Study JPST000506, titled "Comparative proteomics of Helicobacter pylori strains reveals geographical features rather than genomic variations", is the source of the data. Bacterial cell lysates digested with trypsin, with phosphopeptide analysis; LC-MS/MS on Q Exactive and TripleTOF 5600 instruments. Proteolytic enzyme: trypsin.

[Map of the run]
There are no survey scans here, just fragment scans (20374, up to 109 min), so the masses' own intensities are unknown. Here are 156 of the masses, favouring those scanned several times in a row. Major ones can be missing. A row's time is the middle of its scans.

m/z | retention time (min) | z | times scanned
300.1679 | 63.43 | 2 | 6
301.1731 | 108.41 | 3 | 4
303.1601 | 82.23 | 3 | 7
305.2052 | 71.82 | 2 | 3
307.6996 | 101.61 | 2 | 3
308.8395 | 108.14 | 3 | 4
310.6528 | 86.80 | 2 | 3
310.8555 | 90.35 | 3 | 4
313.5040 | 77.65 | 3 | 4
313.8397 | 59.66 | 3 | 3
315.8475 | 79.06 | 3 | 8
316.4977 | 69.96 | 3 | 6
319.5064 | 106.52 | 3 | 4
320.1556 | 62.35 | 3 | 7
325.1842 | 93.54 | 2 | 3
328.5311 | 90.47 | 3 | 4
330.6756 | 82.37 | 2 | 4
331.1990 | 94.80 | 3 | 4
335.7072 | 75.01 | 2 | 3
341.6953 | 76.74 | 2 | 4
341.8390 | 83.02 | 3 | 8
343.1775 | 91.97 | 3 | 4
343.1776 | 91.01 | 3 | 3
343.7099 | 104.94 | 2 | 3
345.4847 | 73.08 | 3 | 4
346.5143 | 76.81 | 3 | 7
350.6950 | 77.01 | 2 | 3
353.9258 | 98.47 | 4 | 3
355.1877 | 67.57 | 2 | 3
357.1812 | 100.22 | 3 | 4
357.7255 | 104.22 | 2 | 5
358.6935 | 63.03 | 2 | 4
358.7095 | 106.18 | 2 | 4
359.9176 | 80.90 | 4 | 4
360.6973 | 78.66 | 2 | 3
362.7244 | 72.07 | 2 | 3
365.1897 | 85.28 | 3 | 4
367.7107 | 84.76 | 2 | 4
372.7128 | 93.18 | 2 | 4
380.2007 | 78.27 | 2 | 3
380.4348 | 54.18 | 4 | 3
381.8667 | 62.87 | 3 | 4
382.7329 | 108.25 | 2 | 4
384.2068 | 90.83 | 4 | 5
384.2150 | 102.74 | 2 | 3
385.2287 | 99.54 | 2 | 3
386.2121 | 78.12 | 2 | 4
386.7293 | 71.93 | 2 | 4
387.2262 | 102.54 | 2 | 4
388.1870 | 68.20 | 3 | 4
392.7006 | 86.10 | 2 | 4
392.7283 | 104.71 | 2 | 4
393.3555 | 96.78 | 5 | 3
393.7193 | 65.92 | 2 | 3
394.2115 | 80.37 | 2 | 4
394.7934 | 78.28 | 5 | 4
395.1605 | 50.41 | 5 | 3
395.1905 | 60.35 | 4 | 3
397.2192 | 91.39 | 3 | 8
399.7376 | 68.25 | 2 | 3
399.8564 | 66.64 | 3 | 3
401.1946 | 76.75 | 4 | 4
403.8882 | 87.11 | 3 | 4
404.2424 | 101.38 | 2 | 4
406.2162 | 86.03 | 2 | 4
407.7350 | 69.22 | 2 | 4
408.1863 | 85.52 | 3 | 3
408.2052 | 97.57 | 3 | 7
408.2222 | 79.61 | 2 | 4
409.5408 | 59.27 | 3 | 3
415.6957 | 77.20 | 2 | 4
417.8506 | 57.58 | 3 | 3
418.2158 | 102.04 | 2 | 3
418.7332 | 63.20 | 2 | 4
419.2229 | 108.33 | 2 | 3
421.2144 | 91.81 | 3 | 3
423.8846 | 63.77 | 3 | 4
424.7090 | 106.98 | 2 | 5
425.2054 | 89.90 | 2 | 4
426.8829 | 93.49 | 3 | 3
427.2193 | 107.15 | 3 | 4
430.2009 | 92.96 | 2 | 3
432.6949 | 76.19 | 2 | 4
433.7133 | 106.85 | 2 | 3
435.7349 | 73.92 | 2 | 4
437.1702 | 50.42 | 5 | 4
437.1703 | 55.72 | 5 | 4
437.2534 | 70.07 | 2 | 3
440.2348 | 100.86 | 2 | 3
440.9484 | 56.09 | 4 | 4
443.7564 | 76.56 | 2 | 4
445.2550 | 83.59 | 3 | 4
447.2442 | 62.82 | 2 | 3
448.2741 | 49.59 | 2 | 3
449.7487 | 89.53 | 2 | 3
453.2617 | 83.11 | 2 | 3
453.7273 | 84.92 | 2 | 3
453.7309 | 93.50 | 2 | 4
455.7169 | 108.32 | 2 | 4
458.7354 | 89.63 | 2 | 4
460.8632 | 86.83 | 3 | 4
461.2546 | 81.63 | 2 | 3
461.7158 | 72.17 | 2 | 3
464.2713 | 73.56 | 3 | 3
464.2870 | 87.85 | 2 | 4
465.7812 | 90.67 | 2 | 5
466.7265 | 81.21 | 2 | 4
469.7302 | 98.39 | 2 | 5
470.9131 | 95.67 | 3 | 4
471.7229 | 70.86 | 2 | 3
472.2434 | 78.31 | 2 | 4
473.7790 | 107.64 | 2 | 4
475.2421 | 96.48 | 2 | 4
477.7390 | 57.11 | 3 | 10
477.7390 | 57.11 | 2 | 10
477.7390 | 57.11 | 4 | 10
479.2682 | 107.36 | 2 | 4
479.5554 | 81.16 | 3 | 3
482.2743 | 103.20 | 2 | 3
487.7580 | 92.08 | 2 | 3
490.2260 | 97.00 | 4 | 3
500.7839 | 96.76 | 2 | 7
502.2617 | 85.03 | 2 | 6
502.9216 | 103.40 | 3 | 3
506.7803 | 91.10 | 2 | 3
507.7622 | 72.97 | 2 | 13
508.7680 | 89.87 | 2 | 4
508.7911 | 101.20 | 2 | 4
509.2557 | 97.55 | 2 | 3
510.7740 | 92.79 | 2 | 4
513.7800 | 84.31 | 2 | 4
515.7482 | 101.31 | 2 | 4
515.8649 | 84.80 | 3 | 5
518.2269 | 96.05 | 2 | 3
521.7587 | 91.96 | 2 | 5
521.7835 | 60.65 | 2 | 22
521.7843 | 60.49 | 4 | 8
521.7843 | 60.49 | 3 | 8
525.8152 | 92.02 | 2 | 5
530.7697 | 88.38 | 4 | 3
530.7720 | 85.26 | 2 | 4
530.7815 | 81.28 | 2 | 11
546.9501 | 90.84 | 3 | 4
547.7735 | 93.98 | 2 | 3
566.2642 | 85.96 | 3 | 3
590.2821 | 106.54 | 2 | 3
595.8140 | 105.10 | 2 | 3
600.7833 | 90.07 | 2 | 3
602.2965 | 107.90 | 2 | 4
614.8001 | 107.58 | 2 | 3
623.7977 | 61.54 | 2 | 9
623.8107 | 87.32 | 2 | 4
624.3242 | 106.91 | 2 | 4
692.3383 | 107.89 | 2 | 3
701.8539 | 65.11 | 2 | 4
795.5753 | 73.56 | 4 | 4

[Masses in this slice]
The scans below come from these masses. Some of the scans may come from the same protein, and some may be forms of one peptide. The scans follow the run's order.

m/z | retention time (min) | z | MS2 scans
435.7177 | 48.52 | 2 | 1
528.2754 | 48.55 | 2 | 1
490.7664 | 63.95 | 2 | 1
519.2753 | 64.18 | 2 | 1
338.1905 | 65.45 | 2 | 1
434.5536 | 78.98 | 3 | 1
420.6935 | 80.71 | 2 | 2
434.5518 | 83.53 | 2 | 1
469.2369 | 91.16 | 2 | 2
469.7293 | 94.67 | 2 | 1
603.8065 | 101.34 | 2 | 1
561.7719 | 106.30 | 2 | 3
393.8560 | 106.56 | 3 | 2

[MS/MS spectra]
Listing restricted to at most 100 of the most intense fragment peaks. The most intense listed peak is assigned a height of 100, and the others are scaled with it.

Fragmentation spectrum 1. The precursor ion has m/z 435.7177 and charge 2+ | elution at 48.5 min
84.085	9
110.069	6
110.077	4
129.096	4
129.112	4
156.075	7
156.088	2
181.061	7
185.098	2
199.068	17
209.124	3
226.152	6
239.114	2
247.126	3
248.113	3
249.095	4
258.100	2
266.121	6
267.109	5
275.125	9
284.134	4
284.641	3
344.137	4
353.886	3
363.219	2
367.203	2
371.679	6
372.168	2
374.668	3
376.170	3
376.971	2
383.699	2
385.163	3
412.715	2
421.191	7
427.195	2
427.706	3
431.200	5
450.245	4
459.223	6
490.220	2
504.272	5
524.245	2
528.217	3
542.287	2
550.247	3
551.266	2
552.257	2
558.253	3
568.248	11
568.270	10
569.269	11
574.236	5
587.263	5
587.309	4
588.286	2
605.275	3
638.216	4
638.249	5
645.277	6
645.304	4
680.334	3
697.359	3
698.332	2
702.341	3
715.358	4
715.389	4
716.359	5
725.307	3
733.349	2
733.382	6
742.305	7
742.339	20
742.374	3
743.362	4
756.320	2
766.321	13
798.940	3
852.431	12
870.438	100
Plausible peptides:
1. KPSHHQH | 99%
Assigned peaks: 742.339 [y6] | 421.191 [y3] | 156.075 [y1] | 371.679 [y6^2+] | 226.152 [b2] | 110.069 [imm(H)] | 645.277 [y5] | 267.109 [y2-NH3] | 715.358 [b6] | 284.134 [y2] | 450.245 [b4] | 587.309 [b5] | 697.359 [b6-H2O] | 558.253 [y4] | 725.307 [y6-NH3] | 698.332 [b6-NH3]

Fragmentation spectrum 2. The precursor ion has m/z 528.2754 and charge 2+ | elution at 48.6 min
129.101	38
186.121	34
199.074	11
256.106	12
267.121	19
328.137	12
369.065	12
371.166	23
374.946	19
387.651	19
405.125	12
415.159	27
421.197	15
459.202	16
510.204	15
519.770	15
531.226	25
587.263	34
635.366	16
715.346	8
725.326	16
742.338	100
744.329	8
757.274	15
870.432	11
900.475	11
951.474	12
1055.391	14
Compared with scan 1, this peptide measures about 185.12 Da heavier. Shared peaks include that scan's y3 and y6. Moved by the same mass: scan 1's b4 to 635.366 (b6 here), b6 to 900.475 (b8 here).
Plausible peptides:
1. GKKPSHHQH | 98%
Assigned peaks: 742.338 [y6] | 186.121 [b2] | 635.366 [b6] | 421.197 [y3] | 519.770 [precursor-NH3^2+] | 870.432 [y7] | 900.475 [b8]

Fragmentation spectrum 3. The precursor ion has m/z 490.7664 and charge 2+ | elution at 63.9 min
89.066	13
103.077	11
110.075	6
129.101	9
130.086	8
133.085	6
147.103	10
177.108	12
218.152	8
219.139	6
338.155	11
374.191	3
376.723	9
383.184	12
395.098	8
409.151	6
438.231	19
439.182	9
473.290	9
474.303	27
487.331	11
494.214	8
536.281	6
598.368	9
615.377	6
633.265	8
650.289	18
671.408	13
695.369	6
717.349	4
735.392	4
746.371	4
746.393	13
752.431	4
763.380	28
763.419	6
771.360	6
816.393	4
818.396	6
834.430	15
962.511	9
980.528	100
Plausible peptides:
1. GGNHQGVLAK | 99%
Assigned peaks: 980.528 [precursor] | 763.380 [b8] | 650.289 [b7] | 834.430 [b9] | 487.331 [y5] | 598.368 [y6-NH3] | 129.101 [y1-H2O] | 376.723 [y7^2+] | 633.265 [b7-NH3] | 218.152 [y2] | 494.214 [b5] | 130.086 [y1-NH3] | 615.377 [y6] | 746.371 [b8-NH3] | 735.392 [a8] | 752.431 [y7]

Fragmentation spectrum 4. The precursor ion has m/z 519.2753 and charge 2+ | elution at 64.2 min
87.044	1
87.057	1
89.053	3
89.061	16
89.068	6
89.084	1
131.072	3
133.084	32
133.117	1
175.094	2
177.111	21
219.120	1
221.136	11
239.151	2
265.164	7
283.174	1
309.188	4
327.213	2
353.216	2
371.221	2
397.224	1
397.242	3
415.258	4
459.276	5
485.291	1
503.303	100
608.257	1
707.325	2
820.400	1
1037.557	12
Plausible peptides:
1. GGNH[Carbamidomethyl]QGVLAK | 25%
2. [Carbamidomethyl]-GGNHQGVLAK | 10%
3. other | 65%
Assigned peaks under the best match: 707.325 [b7] | 87.057 [a2] | 608.257 [b6] | 820.400 [b8]

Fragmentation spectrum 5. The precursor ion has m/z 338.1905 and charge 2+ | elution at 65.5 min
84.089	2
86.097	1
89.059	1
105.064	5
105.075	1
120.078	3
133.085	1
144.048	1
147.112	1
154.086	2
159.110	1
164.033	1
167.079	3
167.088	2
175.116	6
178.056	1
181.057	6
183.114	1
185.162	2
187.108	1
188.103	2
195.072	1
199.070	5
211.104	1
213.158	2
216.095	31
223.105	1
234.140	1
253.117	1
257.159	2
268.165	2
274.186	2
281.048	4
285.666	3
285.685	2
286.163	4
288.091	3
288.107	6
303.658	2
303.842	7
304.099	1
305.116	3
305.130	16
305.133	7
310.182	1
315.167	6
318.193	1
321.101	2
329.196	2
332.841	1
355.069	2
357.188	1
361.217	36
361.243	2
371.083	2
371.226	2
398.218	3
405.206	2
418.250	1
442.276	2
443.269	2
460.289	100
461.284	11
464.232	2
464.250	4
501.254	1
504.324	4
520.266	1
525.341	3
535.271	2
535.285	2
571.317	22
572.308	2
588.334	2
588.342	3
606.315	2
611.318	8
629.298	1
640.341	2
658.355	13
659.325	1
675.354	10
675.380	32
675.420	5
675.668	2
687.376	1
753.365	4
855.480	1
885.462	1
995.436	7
Plausible peptides: unassigned

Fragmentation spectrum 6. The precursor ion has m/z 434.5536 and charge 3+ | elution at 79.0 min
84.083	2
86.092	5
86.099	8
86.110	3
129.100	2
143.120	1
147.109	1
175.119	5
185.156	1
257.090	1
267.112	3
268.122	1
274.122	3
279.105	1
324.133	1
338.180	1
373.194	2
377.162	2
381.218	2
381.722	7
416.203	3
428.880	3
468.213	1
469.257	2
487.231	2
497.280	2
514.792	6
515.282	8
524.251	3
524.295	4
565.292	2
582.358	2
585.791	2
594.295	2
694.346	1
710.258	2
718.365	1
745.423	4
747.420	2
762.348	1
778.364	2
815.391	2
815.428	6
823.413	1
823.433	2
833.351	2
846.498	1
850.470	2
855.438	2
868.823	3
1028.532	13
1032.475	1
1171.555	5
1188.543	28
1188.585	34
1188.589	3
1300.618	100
Plausible peptides:
1. IC[Carbamidomethyl]GRPH[Carbamidomethyl]SVYR | 85%
2. other | 15%
Assigned peaks: 1188.585 [y9] | 1028.532 [y8] | 815.428 [y6] | 1171.555 [y9-NH3] | 175.119 [y1] | 274.122 [b2] | 428.880 [precursor-NH3^3+] | 778.364 [b6] | 585.791 [y9-H2O^2+] | 338.180 [y2] | 718.365 [y5]

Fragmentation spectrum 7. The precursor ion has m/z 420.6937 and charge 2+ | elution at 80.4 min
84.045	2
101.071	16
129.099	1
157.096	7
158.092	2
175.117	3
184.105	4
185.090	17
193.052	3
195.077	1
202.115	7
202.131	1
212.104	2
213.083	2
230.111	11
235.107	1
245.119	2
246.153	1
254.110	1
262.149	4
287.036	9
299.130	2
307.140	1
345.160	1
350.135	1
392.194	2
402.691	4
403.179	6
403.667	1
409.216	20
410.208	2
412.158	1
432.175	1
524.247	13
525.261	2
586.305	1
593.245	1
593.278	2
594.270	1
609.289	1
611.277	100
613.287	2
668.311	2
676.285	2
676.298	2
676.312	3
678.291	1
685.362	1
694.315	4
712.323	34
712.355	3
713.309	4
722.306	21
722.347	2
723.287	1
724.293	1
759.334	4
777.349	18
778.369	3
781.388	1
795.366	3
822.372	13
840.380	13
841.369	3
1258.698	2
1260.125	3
Plausible peptides: no reliable match

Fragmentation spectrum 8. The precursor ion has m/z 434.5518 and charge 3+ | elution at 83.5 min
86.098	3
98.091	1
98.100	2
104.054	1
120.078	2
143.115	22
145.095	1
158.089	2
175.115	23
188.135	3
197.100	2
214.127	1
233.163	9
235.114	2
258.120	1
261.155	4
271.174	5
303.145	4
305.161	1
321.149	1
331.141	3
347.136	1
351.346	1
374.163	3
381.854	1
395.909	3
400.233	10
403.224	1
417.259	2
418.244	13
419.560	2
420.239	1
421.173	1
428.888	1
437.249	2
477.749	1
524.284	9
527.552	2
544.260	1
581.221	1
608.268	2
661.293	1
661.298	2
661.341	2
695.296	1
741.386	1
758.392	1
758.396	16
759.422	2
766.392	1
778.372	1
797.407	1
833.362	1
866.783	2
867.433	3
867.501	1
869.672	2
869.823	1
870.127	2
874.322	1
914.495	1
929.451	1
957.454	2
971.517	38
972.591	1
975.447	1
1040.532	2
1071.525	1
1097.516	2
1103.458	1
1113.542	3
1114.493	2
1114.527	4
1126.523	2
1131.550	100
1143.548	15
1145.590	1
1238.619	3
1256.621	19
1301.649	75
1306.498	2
Plausible peptides:
1. [Carbamidomethyl]-IC[Carbamidomethyl]GRPHSVYR | 65%
2. other | 35%
Assigned peaks: 1131.550 [y9] | 1301.649 [precursor] | 971.517 [y8] | 143.115 [a1] | 758.396 [y6] | 524.284 [y4] | 303.145 [a2] | 1114.527 [y9-NH3] | 374.163 [C[Carbamidomethyl]GR internal] | 1113.542 [y9-H2O] | 331.141 [b2] | 86.098 [imm(L/I)] | 437.249 [y3] | 661.341 [y5] | 158.089 [y1-NH3] | 544.260 [b4] | 428.888 [precursor-NH3^3+] | 914.495 [y7] | 477.749 [y8-NH3^2+] | 778.372 [b6]

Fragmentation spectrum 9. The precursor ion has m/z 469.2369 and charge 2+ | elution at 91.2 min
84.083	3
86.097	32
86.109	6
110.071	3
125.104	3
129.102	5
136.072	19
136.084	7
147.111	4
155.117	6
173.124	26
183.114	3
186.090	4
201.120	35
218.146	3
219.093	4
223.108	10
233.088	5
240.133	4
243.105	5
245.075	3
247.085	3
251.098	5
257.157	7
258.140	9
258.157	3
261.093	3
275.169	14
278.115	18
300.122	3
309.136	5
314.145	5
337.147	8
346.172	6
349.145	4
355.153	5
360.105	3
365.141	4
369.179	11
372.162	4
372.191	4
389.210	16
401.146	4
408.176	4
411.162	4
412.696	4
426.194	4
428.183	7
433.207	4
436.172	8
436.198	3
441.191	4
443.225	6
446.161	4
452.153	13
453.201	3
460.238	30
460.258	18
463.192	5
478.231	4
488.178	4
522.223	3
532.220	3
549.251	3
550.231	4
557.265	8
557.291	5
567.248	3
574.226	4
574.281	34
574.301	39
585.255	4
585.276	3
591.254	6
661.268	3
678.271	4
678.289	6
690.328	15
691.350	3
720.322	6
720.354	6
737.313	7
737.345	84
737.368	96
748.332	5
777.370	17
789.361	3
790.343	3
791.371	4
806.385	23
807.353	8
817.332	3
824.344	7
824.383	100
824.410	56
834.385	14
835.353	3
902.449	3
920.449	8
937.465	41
Plausible peptides:
1. LSYNANQK | 99%
Assigned peaks: 824.383 [y7] | 737.368 [y6] | 937.465 [precursor] | 574.301 [y5] | 201.120 [b2] | 86.097 [imm(L/I)] | 460.238 [precursor-H2O^2+] | 806.385 [y7-H2O] | 136.072 [imm(Y)] | 460.258 [y4] | 389.210 [y3] | 275.169 [y2] | 369.179 [y6^2+] | 258.140 [y2-NH3] | 557.265 [y5-NH3] | 807.353 [y7-NH3] | 428.183 [NANQ internal] | 257.157 [y2-H2O] | 346.172 [b3-H2O] | 720.322 [y6-NH3] | 443.225 [y4-NH3] | 129.102 [y1-H2O] | 243.105 [NQ internal] | 314.145 [ANQ internal] | 463.192 [YNAN internal] | 365.141 [SYN internal] | 372.191 [y3-NH3] | 147.111 [y1] | 478.231 [b4] | 412.696 [y7^2+] | 791.371 [b7] | 183.114 [b2-H2O]

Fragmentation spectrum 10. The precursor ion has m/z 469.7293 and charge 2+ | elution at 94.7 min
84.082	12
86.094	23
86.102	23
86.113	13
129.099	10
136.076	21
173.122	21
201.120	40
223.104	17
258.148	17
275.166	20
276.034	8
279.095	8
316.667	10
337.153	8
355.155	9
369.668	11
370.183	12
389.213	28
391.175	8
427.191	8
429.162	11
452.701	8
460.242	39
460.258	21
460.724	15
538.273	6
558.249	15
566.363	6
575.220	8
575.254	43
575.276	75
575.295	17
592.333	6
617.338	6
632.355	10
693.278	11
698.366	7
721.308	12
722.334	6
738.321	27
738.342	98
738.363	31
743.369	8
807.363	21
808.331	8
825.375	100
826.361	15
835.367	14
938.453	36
Relative to scan 9, the neutral mass is about 0.98 Da heavier. The peaks in common include that scan's b2, y2, y3 and y4. Moved by the same mass, divided by the ion's charge: that scan's y5 to 575.276, y6 to 738.342, y6^2+ to 369.668, y7 to 825.375.
Plausible peptides:
1. LSYN[Deamidated]ANQK | 90%
2. LSYNAN[Deamidated]QK | 5%
Assigned peaks under the best match: 825.375 [y7] | 738.342 [y6] | 575.276 [y5] | 201.120 [b2] | 938.453 [precursor] | 389.213 [y3] | 86.094 [imm(L/I)] | 460.258 [y4] | 136.076 [imm(Y)] | 807.363 [y7-H2O] | 275.166 [y2] | 258.148 [y2-NH3] | 460.724 [precursor-H2O^2+] | 558.249 [y5-NH3] | 84.082 [imm(K-NH3)] | 721.308 [y6-NH3] | 369.668 [y6^2+] | 279.095 [YN[Deamidated] internal] | 808.331 [y7-NH3]

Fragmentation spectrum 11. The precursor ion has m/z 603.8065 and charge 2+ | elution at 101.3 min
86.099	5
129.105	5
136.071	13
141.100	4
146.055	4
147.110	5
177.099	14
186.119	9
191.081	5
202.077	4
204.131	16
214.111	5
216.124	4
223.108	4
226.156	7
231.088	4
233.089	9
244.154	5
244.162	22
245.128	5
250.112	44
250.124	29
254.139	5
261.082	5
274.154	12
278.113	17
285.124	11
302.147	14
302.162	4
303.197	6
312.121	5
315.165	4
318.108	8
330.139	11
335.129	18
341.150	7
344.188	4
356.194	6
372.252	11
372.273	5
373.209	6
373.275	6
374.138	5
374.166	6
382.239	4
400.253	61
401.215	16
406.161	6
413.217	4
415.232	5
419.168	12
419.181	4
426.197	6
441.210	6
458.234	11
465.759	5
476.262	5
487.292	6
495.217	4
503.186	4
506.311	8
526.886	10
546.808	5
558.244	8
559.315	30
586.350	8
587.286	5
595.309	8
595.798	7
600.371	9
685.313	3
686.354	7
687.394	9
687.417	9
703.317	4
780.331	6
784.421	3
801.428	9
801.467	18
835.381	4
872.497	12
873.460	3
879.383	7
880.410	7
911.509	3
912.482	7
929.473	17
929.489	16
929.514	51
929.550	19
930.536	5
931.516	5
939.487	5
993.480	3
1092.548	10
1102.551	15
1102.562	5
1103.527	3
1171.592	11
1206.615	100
Plausible peptides:
1. NYGANSIDKPK | 99%
Assigned peaks: 1206.615 [precursor] | 929.514 [y9] | 244.162 [y2] | 335.129 [b3] | 278.113 [b2] | 872.497 [y8] | 1092.548 [y10] | 600.371 [y5] | 687.394 [y6] | 318.108 [b3-NH3] | 226.156 [y2-H2O] | 912.482 [y9-NH3] | 487.292 [y4] | 261.082 [b2-NH3] | 86.099 [imm(L/I)] | 503.186 [b5-NH3] | 703.317 [b7-NH3] | 784.421 [y7-NH3] | 911.509 [y9-H2O]

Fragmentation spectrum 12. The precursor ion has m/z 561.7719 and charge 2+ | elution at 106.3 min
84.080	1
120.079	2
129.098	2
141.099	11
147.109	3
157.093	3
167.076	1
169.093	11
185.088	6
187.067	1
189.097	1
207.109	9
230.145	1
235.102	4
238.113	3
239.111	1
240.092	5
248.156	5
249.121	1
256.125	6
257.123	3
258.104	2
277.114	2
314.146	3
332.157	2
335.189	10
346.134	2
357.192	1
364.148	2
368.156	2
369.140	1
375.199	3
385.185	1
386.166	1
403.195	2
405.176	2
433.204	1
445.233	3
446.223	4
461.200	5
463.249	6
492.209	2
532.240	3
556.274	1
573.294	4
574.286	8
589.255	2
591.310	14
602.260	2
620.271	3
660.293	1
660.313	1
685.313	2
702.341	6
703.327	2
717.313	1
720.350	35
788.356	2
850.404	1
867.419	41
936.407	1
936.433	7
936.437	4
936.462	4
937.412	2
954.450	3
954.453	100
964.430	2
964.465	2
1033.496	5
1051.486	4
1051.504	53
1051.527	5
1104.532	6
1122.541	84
Plausible peptides:
1. APSFEQQSTK | 99%
Assigned peaks: 954.453 [y8] | 1122.541 [precursor] | 1051.504 [y9] | 867.419 [y7] | 720.350 [y6] | 591.310 [y5] | 335.189 [y3] | 574.286 [y5-NH3] | 463.249 [y4] | 702.341 [y6-H2O] | 256.125 [b3] | 248.156 [y2] | 1033.496 [y9-H2O] | 461.200 [PSFE internal] | 446.223 [y4-NH3] | 936.437 [y8-H2O] | 573.294 [y5-H2O] | 257.123 [QQ internal] | 532.240 [b5] | 445.233 [y4-H2O] | 375.199 [a4] | 364.148 [SFE internal] | 492.209 [SFEQ internal] | 332.157 [PSF internal] | 368.156 [EQQ-H2O internal] | 403.195 [b4] | 120.079 [imm(F)] | 405.176 [FEQ internal] | 788.356 [b7] | 703.327 [y6-NH3] | 937.412 [y8-NH3] | 385.185 [b4-H2O] | 84.080 [imm(K-NH3)] | 386.166 [EQQ internal] | 660.293 [b6] | 850.404 [y7-NH3]

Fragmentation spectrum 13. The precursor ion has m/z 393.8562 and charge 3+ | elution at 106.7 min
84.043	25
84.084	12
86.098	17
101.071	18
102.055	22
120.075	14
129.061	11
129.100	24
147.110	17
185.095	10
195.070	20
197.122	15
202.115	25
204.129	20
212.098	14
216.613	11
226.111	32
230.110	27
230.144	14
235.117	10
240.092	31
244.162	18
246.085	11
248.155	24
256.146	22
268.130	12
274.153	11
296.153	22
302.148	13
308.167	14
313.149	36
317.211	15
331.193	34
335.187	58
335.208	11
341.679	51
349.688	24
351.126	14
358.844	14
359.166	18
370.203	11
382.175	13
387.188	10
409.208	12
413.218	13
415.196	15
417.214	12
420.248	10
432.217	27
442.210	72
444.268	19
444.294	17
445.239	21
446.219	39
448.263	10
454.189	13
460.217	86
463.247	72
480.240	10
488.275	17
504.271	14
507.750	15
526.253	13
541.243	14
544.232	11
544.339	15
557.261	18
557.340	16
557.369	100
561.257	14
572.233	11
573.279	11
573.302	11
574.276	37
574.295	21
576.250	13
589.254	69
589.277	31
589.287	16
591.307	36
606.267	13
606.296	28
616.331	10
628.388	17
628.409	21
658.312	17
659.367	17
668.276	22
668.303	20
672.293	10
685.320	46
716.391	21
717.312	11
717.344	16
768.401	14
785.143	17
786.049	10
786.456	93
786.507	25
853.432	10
Compared with scan 12, the neutral mass is about 57.02 Da heavier. The peaks in common include that scan's y2, y3, y4 and y5. Moved by the same mass: scan 12's b3 to 313.149, b4 to 460.217, b5 to 589.254, b6 to 717.312.
Plausible peptides:
1. [Carbamidomethyl]-APSFEQQSTK | 90%
Assigned peaks: 460.217 [b4] | 463.247 [y4] | 442.210 [b4-H2O] | 589.254 [b5] | 335.187 [y3] | 446.219 [y4-NH3] | 574.276 [y5-NH3] | 313.149 [b3] | 591.307 [y5] | 432.217 [a4] | 84.043 [imm(E-H2O)] | 129.100 [y1-H2O] | 248.155 [y2] | 102.055 [imm(E)] | 296.153 [y5^2+] | 445.239 [y4-H2O] | 101.071 [a1] | 147.110 [y1] | 230.144 [y2-H2O] | 561.257 [a5] | 526.253 [y9^2+] | 717.312 [b6] | 573.302 [y5-H2O]

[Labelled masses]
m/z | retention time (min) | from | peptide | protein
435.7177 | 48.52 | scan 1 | KPSHHQH | DUF1104 domain-containing protein (A0A7K1P2U7)
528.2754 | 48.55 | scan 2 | GKKPSHHQH | DUF1104 domain-containing protein (A0A7K1P2U7)
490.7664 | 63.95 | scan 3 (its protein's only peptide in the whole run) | GGNHQGVLAK | 23S rRNA (Guanosine(2251)-2'-O)-methyltransferase RlmB (A0AB73QH86) (rests on one peptide)
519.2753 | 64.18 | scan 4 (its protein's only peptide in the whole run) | GGNH[Carbamidomethyl]QGVLAK (only a guess) | 23S rRNA (Guanosine(2251)-2'-O)-methyltransferase RlmB (A0AB73QH86), if the peptide is right (rests on one peptide)
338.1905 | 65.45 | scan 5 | unknown | -
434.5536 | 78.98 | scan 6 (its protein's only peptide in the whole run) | IC[Carbamidomethyl]GRPH[Carbamidomethyl]SVYR | rpsZ (rests on one peptide)
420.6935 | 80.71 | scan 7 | unknown | -
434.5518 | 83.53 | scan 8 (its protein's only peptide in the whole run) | [Carbamidomethyl]-IC[Carbamidomethyl]GRPHSVYR (uncertain) | rpsZ, if the peptide is right (rests on one peptide)
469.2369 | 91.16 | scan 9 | LSYNANQK | hslU
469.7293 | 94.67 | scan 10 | LSYN[Deamidated]ANQK (site uncertain) | hslU
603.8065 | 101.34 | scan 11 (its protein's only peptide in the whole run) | NYGANSIDKPK | DUF4065 domain-containing protein (A0AB74KS72) (rests on one peptide)
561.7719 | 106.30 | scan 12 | APSFEQQSTK | atpD
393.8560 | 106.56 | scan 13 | [Carbamidomethyl]-APSFEQQSTK | atpD

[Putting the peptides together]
- Scans 1 and 2: 2 peptides of DUF1104 domain-containing protein (F7218_07565, A0A7K1P2U7). These scans cover residues 135-143 of its 143 residues.